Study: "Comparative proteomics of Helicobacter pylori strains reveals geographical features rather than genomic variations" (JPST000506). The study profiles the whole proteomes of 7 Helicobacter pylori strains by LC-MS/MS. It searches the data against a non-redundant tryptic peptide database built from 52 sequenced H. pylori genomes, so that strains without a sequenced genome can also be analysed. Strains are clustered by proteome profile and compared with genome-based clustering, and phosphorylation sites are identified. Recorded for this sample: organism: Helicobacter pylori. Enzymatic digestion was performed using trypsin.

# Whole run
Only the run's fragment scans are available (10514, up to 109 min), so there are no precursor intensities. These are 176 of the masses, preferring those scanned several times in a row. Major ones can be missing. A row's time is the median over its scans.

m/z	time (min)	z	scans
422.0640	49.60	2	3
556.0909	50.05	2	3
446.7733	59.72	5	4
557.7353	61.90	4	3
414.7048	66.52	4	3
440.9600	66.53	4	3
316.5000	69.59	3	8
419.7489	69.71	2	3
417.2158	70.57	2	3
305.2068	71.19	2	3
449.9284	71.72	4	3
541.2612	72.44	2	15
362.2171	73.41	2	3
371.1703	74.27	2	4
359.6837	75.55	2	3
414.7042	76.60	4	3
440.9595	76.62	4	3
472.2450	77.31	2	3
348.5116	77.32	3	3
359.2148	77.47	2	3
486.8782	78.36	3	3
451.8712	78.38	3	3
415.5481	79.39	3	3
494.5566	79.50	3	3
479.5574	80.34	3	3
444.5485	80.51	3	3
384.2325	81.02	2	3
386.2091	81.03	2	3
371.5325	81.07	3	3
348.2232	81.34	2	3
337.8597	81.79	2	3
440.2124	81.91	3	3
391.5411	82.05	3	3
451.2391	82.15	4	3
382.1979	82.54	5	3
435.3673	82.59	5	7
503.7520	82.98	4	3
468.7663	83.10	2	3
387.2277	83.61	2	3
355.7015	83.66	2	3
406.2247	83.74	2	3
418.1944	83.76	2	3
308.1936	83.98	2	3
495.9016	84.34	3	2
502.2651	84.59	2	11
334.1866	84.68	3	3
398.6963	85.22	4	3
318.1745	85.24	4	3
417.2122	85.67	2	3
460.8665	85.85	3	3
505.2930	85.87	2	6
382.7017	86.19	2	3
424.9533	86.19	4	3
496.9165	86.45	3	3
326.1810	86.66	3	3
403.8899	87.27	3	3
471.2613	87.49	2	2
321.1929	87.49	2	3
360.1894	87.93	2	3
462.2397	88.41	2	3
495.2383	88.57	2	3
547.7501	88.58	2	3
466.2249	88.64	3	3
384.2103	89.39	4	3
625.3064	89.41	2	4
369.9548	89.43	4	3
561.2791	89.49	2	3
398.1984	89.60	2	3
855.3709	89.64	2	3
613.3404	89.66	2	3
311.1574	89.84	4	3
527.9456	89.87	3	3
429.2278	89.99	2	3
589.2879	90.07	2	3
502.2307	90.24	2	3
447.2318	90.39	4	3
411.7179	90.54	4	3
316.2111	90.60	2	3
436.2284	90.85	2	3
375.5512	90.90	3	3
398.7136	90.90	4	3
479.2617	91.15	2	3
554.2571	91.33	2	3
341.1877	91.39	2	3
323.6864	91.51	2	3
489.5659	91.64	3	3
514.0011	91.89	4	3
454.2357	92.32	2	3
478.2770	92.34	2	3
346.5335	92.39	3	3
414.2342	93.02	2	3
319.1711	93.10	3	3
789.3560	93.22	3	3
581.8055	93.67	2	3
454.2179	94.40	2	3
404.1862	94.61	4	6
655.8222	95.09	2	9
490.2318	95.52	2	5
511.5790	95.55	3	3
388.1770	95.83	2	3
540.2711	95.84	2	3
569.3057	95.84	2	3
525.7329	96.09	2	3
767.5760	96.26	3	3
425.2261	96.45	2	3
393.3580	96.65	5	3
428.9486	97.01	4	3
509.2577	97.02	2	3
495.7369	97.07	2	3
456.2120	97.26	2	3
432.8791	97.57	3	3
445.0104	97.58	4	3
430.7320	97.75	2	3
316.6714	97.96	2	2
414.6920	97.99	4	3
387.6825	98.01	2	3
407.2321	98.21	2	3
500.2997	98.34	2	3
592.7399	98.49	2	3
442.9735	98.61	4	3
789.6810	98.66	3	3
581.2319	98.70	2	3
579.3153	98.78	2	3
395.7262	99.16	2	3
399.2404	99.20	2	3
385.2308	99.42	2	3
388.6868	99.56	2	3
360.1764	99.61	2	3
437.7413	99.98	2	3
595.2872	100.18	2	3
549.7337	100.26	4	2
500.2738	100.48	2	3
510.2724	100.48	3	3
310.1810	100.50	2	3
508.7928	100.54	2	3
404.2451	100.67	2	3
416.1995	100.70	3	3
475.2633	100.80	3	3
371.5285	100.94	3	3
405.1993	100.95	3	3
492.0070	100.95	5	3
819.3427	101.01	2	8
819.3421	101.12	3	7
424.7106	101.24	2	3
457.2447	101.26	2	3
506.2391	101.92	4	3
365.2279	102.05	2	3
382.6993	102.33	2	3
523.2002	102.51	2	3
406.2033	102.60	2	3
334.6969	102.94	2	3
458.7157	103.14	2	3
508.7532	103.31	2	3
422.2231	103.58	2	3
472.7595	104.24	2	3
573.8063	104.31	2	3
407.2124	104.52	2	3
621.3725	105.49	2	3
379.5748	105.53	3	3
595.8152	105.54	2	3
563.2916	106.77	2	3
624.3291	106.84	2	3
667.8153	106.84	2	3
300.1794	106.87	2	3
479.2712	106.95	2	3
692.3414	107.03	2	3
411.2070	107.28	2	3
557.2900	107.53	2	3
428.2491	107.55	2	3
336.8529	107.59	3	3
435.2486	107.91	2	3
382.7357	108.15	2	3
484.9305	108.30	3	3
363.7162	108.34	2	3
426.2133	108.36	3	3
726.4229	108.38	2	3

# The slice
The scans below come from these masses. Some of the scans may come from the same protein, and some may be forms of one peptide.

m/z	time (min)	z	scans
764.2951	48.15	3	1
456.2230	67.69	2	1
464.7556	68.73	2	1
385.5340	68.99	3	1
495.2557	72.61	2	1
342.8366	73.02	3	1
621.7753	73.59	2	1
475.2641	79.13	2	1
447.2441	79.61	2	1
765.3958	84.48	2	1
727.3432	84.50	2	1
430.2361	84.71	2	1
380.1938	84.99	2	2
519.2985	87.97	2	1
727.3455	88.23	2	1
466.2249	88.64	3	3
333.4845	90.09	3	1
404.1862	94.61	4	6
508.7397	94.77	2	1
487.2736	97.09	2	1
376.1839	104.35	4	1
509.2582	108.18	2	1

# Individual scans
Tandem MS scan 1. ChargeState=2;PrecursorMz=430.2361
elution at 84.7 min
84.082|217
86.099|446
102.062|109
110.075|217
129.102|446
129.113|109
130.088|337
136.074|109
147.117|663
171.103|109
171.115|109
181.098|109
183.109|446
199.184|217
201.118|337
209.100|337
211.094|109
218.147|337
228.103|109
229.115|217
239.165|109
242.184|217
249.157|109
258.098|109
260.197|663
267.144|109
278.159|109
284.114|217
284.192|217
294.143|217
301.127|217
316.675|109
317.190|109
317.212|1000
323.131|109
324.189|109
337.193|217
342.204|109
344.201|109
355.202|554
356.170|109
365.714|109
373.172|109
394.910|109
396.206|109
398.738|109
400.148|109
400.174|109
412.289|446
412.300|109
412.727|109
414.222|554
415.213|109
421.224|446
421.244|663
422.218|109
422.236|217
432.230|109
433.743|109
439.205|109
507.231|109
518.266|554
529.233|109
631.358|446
What each peak is:
y1 +K: 147.117
y2 +A: 218.147
y3 +H: 355.202
y4 +Y: 518.266
y5 +L: 631.358
y6(2+) +V: 365.714
b2 +EV: 229.115
b3 +L: 342.204
y1-H2O: 129.102
y1-NH3: 130.088
y3-H2O: 337.193
b3-H2O: 324.189
a2: 201.118
precursor-H2O(2+): 421.224
K-NH3 immonium: 84.082
L/I immonium: 86.099
Y immonium: 136.074
Hits:
#1 EVLYHAK [99%]

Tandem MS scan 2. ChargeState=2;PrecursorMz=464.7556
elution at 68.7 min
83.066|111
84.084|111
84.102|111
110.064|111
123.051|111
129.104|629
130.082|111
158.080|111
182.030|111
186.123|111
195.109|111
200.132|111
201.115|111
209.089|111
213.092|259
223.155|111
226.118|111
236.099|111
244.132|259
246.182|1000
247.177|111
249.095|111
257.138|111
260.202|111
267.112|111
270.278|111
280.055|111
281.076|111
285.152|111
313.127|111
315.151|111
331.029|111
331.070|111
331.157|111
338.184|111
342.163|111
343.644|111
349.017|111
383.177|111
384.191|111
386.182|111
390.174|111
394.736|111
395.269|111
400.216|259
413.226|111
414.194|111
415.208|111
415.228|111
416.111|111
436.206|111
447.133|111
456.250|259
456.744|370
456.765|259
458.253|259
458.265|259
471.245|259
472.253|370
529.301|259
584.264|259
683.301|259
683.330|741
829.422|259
What each peak is:
y2 +VK: 246.182
y4 +PD: 458.265
y5 +A: 529.301
y8 +GDK: 829.422
y8(2+): 415.228
b4: 400.216
b5 +A: 471.245
b7 +PD: 683.330
b7(2+): 342.163
y1-NH3: 130.082
b4-NH3: 383.177
a2: 129.104
a3: 244.132
precursor-NH3(2+): 456.250
Hits:
#1 VGDKAPDVK [95%]

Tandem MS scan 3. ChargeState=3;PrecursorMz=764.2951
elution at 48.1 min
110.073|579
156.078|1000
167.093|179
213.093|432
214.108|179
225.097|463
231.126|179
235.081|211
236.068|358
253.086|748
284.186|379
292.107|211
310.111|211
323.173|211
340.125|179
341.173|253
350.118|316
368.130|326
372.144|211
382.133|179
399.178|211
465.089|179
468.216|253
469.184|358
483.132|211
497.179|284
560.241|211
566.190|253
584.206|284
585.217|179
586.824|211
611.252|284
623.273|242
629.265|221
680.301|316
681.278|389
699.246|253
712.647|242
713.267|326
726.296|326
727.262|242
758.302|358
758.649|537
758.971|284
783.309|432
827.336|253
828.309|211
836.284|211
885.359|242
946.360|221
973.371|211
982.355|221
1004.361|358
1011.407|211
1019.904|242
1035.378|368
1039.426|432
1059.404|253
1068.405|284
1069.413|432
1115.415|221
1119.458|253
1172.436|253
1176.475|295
What each peak is:
y1 +H: 156.078
y5: 623.273
y8 +DED: 982.355
y9 +H: 1119.458
y9(2+): 560.241
y12(2+) +H[Carbamidomethyl]DH: 783.309
y16(2+): 1019.904
b2 +DH: 253.086
b3 +D: 368.130
b4 +D: 483.132
b5 +K: 611.252
b6 +D: 726.296
b8 +H[Carbamidomethyl]D: 1035.378
b9 +H: 1172.436
b16(2+): 1004.361
b17(2+) +K: 1068.405
y4-H2O: 468.216
y16-NH3(2+): 1011.407
b2-H2O: 235.081
b3-H2O: 350.118
b17-H2O(2+): 1059.404
a2: 225.097
a3: 340.125
precursor-H2O(3+): 758.302
precursor-NH3(3+): 758.649
internal-DH[Carbamidomethyl]: 310.111
internal-HDE: 382.133
H immonium: 110.073
precursor-NH3(3+) iso1: 758.971
Hits:
#1 DHDDKDH[Carbamidomethyl]DHHDEDHSDKH [30%]
#2 DHDDKDHDHHDEDH[Carbamidomethyl]SDKH [15%]
#3 DHDDKDHDH[Carbamidomethyl]HDEDHSDKH [5%]
#4 DHDDKDHD[Carbamidomethyl]HHDEDHSDKH [5%]
The site of the modification is ambiguous.

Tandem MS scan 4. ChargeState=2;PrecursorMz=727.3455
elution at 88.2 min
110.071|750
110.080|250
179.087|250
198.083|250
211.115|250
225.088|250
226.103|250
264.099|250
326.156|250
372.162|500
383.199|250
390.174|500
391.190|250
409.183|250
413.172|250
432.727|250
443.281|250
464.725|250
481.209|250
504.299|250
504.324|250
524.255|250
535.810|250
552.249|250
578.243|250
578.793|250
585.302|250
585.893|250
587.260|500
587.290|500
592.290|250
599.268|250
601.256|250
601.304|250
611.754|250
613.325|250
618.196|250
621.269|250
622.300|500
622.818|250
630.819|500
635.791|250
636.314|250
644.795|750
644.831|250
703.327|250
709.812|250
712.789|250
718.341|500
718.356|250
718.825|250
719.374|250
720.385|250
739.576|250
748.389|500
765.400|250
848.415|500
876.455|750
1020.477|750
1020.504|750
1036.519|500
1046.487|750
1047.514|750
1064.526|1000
What each peak is:
y3 +HSF: 390.174
y5 +ST: 578.243
b4: 585.302
b5 +Y: 748.389
b6 +Q: 876.455
b8 +ST: 1064.526
b9(2+) +H: 601.304
b10(2+) +S: 644.795
y3-H2O: 372.162
b8-H2O: 1046.487
b8-NH3: 1047.514
b8-NH3(2+): 524.255
b9-H2O(2+): 592.290
b10-H2O(2+): 635.791
b10-NH3(2+): 636.314
a3: 443.281
a5: 720.385
a8: 1036.519
precursor-H2O(2+): 718.341
precursor-NH3(2+): 718.825
H immonium: 110.071
Hits:
#1 [Carbamidomethyl]-KRENYQSTHSF [50%]
#2 K[Carbamidomethyl]RENYQSTHSF [15%]
#3 KRE[Carbamidomethyl]NYQSTHSF [5%]
The site of the modification is ambiguous.

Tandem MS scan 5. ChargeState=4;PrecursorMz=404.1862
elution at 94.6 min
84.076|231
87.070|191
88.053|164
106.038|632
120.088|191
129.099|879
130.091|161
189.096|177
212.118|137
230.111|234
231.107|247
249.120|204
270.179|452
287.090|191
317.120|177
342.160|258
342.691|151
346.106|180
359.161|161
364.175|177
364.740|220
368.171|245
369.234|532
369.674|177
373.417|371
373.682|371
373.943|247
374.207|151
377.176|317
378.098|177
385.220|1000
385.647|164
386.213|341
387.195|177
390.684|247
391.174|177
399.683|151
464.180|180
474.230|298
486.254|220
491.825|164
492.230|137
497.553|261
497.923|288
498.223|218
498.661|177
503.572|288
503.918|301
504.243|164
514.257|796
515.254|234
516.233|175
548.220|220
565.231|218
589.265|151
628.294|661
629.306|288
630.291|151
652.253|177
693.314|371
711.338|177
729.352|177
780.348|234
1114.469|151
What each peak is:
y5: 711.338
y6(2+) +S: 399.683
b3 +RLD: 385.220
b4 +E: 514.257
b5 +N: 628.294
b6 +T: 729.352
y1-H2O: 129.099
y1-NH3: 130.091
y5-H2O: 693.314
y6-H2O: 780.348
y6-H2O(2+): 390.684
y6-NH3(2+): 391.174
b4-NH3(2+): 249.120
b10-H2O: 1114.469
internal-SDNF: 464.180
b4 iso1: 515.254
b5 iso1: 629.306
Hits:
#1 RLDENTSSDNFM[Carbamidomethyl]K [50%]
#2 RLDENTSSD[Carbamidomethyl]NFMK [20%]
The site of the modification is ambiguous.

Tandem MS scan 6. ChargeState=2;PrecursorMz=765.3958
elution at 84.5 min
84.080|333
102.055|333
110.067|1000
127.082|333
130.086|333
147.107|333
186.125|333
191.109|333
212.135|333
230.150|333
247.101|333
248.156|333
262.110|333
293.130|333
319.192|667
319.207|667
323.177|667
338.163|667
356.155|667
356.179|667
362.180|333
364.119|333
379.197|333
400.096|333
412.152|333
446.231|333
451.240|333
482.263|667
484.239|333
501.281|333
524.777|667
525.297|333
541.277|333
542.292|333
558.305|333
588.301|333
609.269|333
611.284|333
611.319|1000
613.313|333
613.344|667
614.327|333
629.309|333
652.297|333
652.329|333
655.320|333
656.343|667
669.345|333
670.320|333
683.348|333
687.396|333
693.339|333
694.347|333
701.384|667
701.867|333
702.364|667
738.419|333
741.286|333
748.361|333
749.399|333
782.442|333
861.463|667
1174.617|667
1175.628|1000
What each peak is:
y1 +K: 147.107
y2 +T: 248.156
y3 +A: 319.192
y4 +Y: 482.263
y5 +E: 611.319
y6 +H: 748.361
y7 +L: 861.463
y9 +K[Carbamidomethyl]Q: 1174.617
y10(2+) +H: 656.343
b3 +AFH: 356.179
b4 +K[Carbamidomethyl]: 541.277
b5 +Q: 669.345
b6 +L: 782.442
b8(2+) +HE: 524.777
y1-NH3: 130.086
y2-H2O: 230.150
b3-H2O: 338.163
b5-NH3: 652.329
b7-H2O(2+): 451.240
b11-H2O(2+): 683.348
K-NH3 immonium: 84.080
E immonium: 102.055
Hits:
#1 AFHK[Carbamidomethyl]QLHEYATK [75%]

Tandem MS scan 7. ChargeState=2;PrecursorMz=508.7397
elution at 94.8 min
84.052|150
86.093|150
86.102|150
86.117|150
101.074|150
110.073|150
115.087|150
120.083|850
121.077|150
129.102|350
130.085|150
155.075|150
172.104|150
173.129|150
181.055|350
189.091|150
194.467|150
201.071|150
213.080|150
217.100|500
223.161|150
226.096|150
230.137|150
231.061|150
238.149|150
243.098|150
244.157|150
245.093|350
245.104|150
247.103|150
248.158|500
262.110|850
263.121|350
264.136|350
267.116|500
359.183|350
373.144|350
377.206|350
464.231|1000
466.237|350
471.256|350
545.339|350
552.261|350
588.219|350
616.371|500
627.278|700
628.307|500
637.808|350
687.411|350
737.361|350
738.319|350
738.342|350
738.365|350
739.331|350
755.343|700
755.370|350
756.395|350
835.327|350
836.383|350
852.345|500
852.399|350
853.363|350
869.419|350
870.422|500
What each peak is:
y2 +TK: 248.158
y3 +E: 377.206
y4 +S: 464.231
y5 +Y: 627.278
y6 +Q: 755.370
y7 +N: 869.419
b2 +FN: 262.110
y1-H2O: 129.102
y1-NH3: 130.085
y3-H2O: 359.183
y6-H2O: 737.361
y6-NH3: 738.342
y7-NH3: 852.399
b2-NH3: 245.093
b3-NH3: 373.144
b7-H2O: 852.345
b7-NH3: 853.363
F immonium: 120.083
Hits:
#1 FNQYSETK [99%]

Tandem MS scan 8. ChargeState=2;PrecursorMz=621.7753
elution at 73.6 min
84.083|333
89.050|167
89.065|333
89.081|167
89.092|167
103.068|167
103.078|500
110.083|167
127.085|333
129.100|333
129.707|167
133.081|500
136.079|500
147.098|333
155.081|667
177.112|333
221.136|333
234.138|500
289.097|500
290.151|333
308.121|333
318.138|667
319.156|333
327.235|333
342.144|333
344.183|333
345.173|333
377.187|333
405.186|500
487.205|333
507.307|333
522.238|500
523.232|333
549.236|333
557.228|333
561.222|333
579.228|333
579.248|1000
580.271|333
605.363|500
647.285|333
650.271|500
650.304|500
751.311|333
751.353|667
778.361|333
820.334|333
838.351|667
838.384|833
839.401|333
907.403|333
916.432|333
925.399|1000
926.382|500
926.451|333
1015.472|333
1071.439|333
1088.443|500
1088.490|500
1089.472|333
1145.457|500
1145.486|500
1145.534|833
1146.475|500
What each peak is:
y2 +SK: 234.138
y4 +C[Carbamidomethyl]Q: 522.238
y5 +G: 579.248
y6 +A: 650.304
y7 +T: 751.353
y8 +S: 838.384
y9 +S: 925.399
y10 +Y: 1088.490
y11 +G: 1145.486
b2 +PG: 155.081
b3 +Y: 318.138
b4 +S: 405.186
y1-H2O: 129.100
y3-H2O: 344.183
y3-NH3: 345.173
y8-H2O: 820.334
y9-H2O: 907.403
y10-NH3: 1071.439
a2: 127.085
a3: 290.151
a4: 377.187
internal-AGC[Carbamidomethyl]: 289.097
internal-GYS: 308.121
K-NH3 immonium: 84.083
y8 iso1: 839.401
y11 iso1: 1146.475
Hits:
#1 PGYSSTAGC[Carbamidomethyl]QSK [99%]

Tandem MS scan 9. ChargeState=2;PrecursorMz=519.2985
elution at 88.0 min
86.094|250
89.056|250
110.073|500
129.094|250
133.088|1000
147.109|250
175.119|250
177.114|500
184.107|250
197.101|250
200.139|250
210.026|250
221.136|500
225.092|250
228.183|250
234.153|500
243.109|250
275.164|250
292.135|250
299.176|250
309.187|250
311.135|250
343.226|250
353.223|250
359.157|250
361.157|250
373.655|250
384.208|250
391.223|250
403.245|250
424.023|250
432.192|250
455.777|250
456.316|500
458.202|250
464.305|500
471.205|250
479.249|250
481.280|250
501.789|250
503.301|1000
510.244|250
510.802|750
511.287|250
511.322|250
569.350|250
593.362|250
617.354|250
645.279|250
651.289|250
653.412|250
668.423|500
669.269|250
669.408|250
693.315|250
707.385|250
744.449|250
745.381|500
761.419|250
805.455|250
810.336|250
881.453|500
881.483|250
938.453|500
What each peak is: nothing assigned
Hits: unassigned

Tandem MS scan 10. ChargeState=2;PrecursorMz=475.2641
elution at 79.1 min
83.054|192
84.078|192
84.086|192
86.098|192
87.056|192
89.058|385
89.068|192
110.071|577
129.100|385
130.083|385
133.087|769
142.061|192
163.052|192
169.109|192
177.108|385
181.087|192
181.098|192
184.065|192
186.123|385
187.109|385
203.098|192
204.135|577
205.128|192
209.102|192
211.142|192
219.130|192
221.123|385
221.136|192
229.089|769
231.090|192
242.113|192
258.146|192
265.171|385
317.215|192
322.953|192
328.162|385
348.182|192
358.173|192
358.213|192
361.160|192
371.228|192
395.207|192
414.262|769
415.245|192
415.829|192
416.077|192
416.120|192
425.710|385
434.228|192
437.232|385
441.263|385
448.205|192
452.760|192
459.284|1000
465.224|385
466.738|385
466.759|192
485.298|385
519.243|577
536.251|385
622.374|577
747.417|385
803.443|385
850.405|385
What each peak is:
y2 +GK: 204.135
y3 +I: 317.215
y4 +P: 414.262
y5 +A: 485.298
y6 +H: 622.374
b2 +[Carbamidomethyl]-GN: 229.089
b3 +V: 328.162
b4 +H: 465.224
b5 +A: 536.251
b8 +PIG: 803.443
y1-H2O: 129.100
y1-NH3: 130.083
y2-H2O: 186.123
y2-NH3: 187.109
b4-NH3: 448.205
b5-NH3: 519.243
a1: 87.056
precursor-NH3(2+): 466.759
K-NH3 immonium: 84.078
L/I immonium: 86.098
H immonium: 110.071
Hits:
#1 [Carbamidomethyl]-GNVHAPIGK [75%]

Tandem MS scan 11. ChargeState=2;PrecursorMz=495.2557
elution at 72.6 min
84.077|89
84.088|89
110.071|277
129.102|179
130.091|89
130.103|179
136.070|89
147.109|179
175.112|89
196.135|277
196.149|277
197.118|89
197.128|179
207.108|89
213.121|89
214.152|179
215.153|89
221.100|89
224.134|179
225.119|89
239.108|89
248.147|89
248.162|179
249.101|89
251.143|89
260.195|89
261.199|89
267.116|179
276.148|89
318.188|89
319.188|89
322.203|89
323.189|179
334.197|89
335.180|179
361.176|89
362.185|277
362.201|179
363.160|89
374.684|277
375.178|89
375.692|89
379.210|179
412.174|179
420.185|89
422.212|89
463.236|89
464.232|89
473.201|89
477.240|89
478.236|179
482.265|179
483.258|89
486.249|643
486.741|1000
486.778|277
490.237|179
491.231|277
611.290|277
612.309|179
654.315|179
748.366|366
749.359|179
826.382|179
What each peak is:
y1 +K: 147.109
y2 +T: 248.162
y3 +A: 319.188
y4 +Y: 482.265
y5 +E: 611.290
y6 +H: 748.366
y6(2+): 374.684
b3 +QLH: 379.210
b7(2+): 422.212
y1-H2O: 129.102
y1-NH3: 130.091
y4-H2O: 464.232
b2-H2O: 224.134
b2-NH3: 225.119
b3-NH3: 362.185
b4-H2O: 490.237
b4-NH3: 491.231
b6-NH3(2+): 363.160
b7-NH3: 826.382
a2: 214.152
precursor-H2O(2+): 486.249
precursor-NH3(2+): 486.741
H immonium: 110.071
y6 iso1: 749.359
Hits:
#1 QLHEYATK [99%]

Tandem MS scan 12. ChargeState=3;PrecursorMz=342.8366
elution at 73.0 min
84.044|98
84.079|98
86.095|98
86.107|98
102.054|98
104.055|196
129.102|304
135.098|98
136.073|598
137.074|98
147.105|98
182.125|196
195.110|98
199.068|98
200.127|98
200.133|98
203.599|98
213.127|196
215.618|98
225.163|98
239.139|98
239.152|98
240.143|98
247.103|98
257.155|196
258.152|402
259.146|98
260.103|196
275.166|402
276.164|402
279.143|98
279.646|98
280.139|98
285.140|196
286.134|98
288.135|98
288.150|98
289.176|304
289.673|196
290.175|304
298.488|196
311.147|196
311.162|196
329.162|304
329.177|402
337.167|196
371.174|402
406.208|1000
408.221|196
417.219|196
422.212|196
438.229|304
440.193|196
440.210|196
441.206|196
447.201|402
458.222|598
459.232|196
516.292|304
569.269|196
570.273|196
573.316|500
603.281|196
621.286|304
What each peak is:
y2 +QK: 275.166
y3 +M: 406.208
y4 +Y: 569.269
y4(2+): 285.140
b2 +KA: 200.133
b3 +E: 329.177
b4 +E: 458.222
b5 +Y: 621.286
b5(2+): 311.147
y1-H2O: 129.102
y2-H2O: 257.155
y2-NH3: 258.152
b2-H2O: 182.125
b3-H2O: 311.162
b4-H2O: 440.210
b4-NH3: 441.206
b5-H2O: 603.281
precursor-NH3(3+): 337.167
internal-MQ: 260.103
E-H2O immonium: 84.044
K-NH3 immonium: 84.079
E immonium: 102.054
M immonium: 104.055
Y immonium: 136.073
Y immonium iso1: 137.074
b4 iso1: 459.232
Hits:
#1 KAEEYMQK [98%]

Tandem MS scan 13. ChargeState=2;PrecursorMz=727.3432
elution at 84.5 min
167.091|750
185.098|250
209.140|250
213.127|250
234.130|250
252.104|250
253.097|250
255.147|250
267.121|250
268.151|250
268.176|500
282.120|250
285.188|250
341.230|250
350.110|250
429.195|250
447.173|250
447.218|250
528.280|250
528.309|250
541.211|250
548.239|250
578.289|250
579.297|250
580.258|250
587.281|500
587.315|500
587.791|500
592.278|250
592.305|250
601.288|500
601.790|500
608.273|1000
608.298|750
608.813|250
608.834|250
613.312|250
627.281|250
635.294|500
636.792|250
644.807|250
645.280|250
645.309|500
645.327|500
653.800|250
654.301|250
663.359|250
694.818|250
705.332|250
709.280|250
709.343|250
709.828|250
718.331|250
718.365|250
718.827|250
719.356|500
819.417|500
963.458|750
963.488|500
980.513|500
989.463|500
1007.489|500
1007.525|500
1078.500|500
What each peak is:
y4: 548.239
y5 +S: 635.294
b4: 528.280
b6 +YQ: 819.417
b8 +ST: 1007.489
b9(2+) +H[Carbamidomethyl]: 601.288
b10(2+) +S: 644.807
y3-H2O: 429.195
y10-H2O(2+): 654.301
b2-NH3: 268.176
b8-H2O: 989.463
b9-H2O(2+): 592.278
precursor-H2O(2+): 718.331
precursor-NH3(2+): 718.827
b9(2+) iso1: 601.790
Hits:
#1 KRENYQSTH[Carbamidomethyl]SF [90%]

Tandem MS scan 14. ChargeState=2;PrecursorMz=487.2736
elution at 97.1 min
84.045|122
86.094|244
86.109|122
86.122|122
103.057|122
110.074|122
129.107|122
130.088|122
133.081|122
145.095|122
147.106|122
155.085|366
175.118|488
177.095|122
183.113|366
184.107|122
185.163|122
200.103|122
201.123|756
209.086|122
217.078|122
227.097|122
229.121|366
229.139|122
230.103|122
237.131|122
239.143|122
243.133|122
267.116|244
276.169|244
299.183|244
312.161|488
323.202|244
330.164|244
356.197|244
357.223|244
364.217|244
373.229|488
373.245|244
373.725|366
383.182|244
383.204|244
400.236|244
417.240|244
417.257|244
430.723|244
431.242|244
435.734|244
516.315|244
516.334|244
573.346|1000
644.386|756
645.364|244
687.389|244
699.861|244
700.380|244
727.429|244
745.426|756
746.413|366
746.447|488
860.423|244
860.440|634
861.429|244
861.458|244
What each peak is:
y1 +R: 175.118
y3 +NK: 417.257
y4 +V: 516.334
y5 +G: 573.346
y6 +A: 644.386
y7 +T: 745.426
y7(2+): 373.229
y8 +D: 860.440
y8(2+): 430.723
b2 +LD: 229.121
b3 +T: 330.164
y3-NH3: 400.236
y7-H2O: 727.429
y7-H2O(2+): 364.217
b3-H2O: 312.161
b4-H2O: 383.182
a2: 201.123
internal-DT: 217.078
L/I immonium: 86.094
y7(2+) iso1: 373.725
y8 iso1: 861.429
Hits:
#1 LDTAGVNKR [99%]

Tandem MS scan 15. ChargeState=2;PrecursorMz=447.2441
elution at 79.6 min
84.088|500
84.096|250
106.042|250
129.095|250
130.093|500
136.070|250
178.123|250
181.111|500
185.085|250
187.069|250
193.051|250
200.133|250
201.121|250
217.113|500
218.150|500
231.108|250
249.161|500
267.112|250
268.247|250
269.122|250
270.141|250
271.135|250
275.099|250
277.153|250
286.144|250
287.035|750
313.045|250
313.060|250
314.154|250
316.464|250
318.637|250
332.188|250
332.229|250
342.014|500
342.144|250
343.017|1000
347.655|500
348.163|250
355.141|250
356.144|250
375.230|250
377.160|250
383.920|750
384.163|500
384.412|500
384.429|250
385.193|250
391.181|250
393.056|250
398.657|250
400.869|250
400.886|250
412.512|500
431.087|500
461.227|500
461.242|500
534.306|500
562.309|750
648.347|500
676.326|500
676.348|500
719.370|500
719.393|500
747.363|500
What each peak is:
y2 +AK: 218.150
y3 +N: 332.188
b2 +RE: 286.144
b4 +YL: 562.309
b5 +N: 676.348
b6 +A: 747.363
y2-NH3: 201.121
y6-H2O: 719.370
b2-NH3: 269.122
a4: 534.306
a5: 648.347
Hits:
#1 REYLNAK [80%]

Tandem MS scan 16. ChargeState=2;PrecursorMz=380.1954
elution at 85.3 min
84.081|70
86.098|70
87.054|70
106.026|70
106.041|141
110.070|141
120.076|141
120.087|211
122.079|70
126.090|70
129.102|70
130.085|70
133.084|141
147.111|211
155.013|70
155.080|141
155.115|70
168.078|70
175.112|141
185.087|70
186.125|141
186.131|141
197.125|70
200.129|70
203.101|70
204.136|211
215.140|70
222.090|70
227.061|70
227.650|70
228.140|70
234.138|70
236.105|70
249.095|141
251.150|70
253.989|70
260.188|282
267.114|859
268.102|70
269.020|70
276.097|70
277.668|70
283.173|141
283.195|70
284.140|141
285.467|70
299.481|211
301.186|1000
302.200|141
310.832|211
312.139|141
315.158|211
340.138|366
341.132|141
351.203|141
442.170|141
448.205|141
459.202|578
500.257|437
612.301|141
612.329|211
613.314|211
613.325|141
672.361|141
What each peak is:
y1 +K: 147.111
y3 +GP: 301.186
b2 +TL: 215.140
b4 +ED: 459.202
y1-H2O: 129.102
y1-NH3: 130.085
y3-H2O: 283.173
b2-H2O: 197.125
K-NH3 immonium: 84.081
L/I immonium: 86.098
Hits:
#1 TLEDGPK [30%]

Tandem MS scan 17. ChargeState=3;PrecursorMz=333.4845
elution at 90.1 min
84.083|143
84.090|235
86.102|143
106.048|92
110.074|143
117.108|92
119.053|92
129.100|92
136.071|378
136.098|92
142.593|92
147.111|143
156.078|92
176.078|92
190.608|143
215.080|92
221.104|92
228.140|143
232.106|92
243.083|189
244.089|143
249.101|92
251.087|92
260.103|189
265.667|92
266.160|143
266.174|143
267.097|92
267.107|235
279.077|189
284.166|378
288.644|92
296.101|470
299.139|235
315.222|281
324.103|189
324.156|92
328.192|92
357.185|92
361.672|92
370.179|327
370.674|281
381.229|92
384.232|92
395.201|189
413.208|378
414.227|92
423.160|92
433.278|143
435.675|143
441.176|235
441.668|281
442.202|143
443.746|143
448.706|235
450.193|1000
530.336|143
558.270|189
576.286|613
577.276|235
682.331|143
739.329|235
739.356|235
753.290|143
What each peak is:
y1 +K: 147.111
y2 +H: 284.166
y2(2+): 142.593
y3 +E: 413.208
y4 +Y: 576.286
y4(2+): 288.644
y5 +Y: 739.329
y5(2+): 370.179
y6(2+) +C[Carbamidomethyl]: 450.193
b2 +VC[Carbamidomethyl]: 260.103
b3 +Y: 423.160
y1-H2O: 129.100
y2-H2O: 266.160
y3-H2O: 395.201
y4-H2O: 558.270
y5-NH3(2+): 361.672
y6-H2O(2+): 441.176
y6-NH3(2+): 441.668
a2: 232.106
internal-EH: 267.107
internal-C[Carbamidomethyl]Y-CO: 296.101
internal-C[Carbamidomethyl]Y: 324.103
H immonium: 110.074
Y immonium: 136.071
Hits:
#1 VC[Carbamidomethyl]YYEHK [99%]

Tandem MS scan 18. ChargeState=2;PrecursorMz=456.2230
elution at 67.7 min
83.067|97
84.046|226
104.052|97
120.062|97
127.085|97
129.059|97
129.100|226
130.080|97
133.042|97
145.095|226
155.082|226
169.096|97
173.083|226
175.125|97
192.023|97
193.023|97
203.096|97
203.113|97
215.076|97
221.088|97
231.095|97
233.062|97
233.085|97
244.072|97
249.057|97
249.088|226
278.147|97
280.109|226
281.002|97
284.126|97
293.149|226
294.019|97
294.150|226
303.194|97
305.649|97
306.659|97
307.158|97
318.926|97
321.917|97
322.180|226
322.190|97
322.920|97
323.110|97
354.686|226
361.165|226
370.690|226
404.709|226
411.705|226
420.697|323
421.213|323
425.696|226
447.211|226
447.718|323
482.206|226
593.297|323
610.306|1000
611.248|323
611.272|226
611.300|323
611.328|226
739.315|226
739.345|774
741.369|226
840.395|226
What each peak is: nothing assigned
Hits: unidentified

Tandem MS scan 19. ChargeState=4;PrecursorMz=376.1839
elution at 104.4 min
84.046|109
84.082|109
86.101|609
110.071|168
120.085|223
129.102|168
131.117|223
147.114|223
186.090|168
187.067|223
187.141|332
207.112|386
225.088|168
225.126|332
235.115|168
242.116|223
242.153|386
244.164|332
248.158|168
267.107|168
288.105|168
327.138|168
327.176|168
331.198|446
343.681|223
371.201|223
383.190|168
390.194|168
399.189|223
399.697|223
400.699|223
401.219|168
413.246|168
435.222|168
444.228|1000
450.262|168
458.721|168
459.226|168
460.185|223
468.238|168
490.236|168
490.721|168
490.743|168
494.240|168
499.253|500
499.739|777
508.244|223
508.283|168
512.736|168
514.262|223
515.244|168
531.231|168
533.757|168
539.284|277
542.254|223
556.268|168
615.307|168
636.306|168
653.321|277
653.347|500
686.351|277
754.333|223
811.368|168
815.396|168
What each peak is:
y1 +K: 147.114
y2 +T: 248.158
y4 +HE: 514.262
y5 +T: 615.307
y6 +A: 686.351
y6(2+): 343.681
y7 +E: 815.396
y8(2+) +T: 458.721
y9(2+) +A: 494.240
b2 +AD: 187.067
b4 +TI: 401.219
b5 +N: 515.244
y1-H2O: 129.102
y7-H2O(2+): 399.189
y7-NH3(2+): 399.697
y10-H2O(2+): 542.254
b4-H2O: 383.190
E-H2O immonium: 84.046
K-NH3 immonium: 84.082
H immonium: 110.071
y8(2+) iso1: 459.226
Hits:
#1 ADTINATEATHETK [99%]

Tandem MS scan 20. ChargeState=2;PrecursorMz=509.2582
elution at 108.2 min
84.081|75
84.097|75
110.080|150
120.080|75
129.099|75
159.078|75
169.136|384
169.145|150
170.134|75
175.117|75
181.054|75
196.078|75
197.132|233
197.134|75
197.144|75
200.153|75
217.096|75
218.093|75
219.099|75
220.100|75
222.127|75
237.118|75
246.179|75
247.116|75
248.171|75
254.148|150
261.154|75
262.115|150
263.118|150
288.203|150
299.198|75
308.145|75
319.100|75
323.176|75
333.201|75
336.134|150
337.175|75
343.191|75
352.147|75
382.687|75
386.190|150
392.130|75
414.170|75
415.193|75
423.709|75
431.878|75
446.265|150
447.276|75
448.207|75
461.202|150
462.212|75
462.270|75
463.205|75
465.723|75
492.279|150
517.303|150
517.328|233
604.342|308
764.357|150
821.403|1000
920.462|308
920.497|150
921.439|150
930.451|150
What each peak is:
y1 +R: 175.117
y2 +L: 288.203
y4 +SA: 446.265
y5 +A: 517.303
y6 +S: 604.342
y7 +C[Carbamidomethyl]: 764.357
y7(2+): 382.687
y8 +G: 821.403
y9 +V: 920.462
b2 +PV: 197.132
b3 +G: 254.148
b4 +C[Carbamidomethyl]: 414.170
a2: 169.136
internal-C[Carbamidomethyl]SA: 319.100
internal-ASAL: 343.191
y4 iso1: 447.276
Hits:
#1 PVGC[Carbamidomethyl]SASALR [99%]

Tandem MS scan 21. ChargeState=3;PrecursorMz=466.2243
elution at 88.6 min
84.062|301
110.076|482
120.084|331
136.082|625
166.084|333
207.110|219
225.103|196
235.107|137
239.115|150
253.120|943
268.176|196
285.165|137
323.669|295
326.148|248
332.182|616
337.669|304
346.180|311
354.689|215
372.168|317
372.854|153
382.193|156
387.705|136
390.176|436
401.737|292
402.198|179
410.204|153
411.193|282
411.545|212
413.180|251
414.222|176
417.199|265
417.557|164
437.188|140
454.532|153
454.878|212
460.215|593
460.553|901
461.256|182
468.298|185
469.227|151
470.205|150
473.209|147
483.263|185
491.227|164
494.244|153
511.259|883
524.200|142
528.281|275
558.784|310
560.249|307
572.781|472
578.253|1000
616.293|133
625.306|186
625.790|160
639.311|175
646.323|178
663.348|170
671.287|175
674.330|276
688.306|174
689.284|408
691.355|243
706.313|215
Compared with scan 13, this peptide measures about 57.02 Da lighter. Recurring here: that scan's b4. Shifted by that mass, divided by the ion's charge: scan 13's b9(2+) to 572.781, b10(2+) to 616.293, y4 to 491.227.
What each peak is:
y1 +F: 166.084
y2 +S: 253.120
y3 +H: 390.176
y4 +T: 491.227
y5 +S: 578.253
y6 +Q: 706.313
b4: 528.281
b5 +Y: 691.355
b5(2+): 346.180
b6(2+) +Q: 410.204
b9(2+) +STH: 572.781
b10(2+) +S: 616.293
y2-H2O: 235.107
y3-H2O: 372.168
y4-H2O: 473.209
y5-H2O: 560.249
y6-H2O: 688.306
y6-NH3: 689.284
y10-H2O(2+): 625.790
b2-NH3: 268.176
b4-NH3: 511.259
b5-NH3: 674.330
b5-NH3(2+): 337.669
a5: 663.348
precursor-H2O(3+): 460.215
precursor-NH3(3+): 460.553
internal-TH: 239.115
internal-STH: 326.148
internal-STHS: 413.180
F immonium: 120.084
Hits:
#1 KRENYQSTHSF [99%]

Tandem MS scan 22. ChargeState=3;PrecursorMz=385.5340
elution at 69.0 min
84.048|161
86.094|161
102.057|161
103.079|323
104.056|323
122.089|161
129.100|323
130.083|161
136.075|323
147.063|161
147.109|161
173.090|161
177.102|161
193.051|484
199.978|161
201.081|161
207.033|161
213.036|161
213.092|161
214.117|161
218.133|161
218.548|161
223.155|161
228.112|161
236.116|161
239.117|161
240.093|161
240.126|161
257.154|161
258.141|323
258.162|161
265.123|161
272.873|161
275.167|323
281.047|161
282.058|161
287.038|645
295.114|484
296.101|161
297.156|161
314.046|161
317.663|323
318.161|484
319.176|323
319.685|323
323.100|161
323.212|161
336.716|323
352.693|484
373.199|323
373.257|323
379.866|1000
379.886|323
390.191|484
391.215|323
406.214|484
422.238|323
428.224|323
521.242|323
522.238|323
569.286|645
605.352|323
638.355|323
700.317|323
What each peak is:
y1 +K: 147.109
y2 +Q: 275.167
y3 +M: 406.214
y4 +Y: 569.286
b2(2+) +KK: 129.100
y1-NH3: 130.083
y2-H2O: 257.154
y2-NH3: 258.141
precursor-NH3(3+): 379.866
Y immonium: 136.075
Hits:
#1 KKAEEYMQK [99%]

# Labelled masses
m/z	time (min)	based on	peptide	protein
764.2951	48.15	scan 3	DHDDKDH[Carbamidomethyl]DHHDEDHSDKH (only a guess)	DUF1104 domain-containing protein (A0A7K1P0Q4), if the peptide is right
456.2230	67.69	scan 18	no label	-
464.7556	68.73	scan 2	VGDKAPDVK	tpx
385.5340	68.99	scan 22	KKAEEYMQK	beta-lactamase (A0AAX0RJ77)
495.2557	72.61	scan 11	QLHEYATK	DUF1104 domain-containing protein (A0A7K1P0Q4)
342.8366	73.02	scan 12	KAEEYMQK	beta-lactamase (A0AAX0RJ77)
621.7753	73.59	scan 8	PGYSSTAGC[Carbamidomethyl]QSK	gltA
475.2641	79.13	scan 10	[Carbamidomethyl]-GNVHAPIGK (uncertain)	rplA, if the peptide is right
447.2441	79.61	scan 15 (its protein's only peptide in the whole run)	REYLNAK (uncertain)	fcl, if the peptide is right (rests on one peptide)
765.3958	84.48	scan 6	AFHK[Carbamidomethyl]QLHEYATK (uncertain)	DUF1104 domain-containing protein (A0A7K1P0Q4), if the peptide is right
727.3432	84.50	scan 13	KRENYQSTH[Carbamidomethyl]SF	hypB
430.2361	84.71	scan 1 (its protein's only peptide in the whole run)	EVLYHAK	glyS (rests on one peptide)
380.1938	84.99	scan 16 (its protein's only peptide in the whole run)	TLEDGPK (only a guess)	rpoB, if the peptide is right (rests on one peptide)
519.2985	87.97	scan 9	no label	-
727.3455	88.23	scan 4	[Carbamidomethyl]-KRENYQSTHSF (uncertain)	hypB, if the peptide is right
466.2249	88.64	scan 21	KRENYQSTHSF	hypB
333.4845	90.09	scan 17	VC[Carbamidomethyl]YYEHK	a variant or close relative of Sodium:calcium antiporter (A0ABD7CBC3)
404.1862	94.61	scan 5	RLDENTSSDNFM[Carbamidomethyl]K (uncertain)	L-glutamate gamma-semialdehyde dehydrogenase (A0A7K1NZN3), if the peptide is right
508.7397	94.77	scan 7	FNQYSETK	Sodium:calcium antiporter (A0ABD7CBC3)
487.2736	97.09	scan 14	LDTAGVNKR	rpsL
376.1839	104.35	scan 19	ADTINATEATHETK	a variant or close relative of cagZeta
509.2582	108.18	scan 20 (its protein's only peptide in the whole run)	PVGC[Carbamidomethyl]SASALR	thiM (rests on one peptide)

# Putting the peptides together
- Scans 7 and 17: 2 peptides of Sodium:calcium antiporter (HGK51_00605, A0ABD7CBC3) or of its close relatives.
- Scans 12 and 22: 2 peptides of beta-lactamase (BB432_07295, A0AAX0RJ77). These scans cover residues 230-238 of its 256 residues.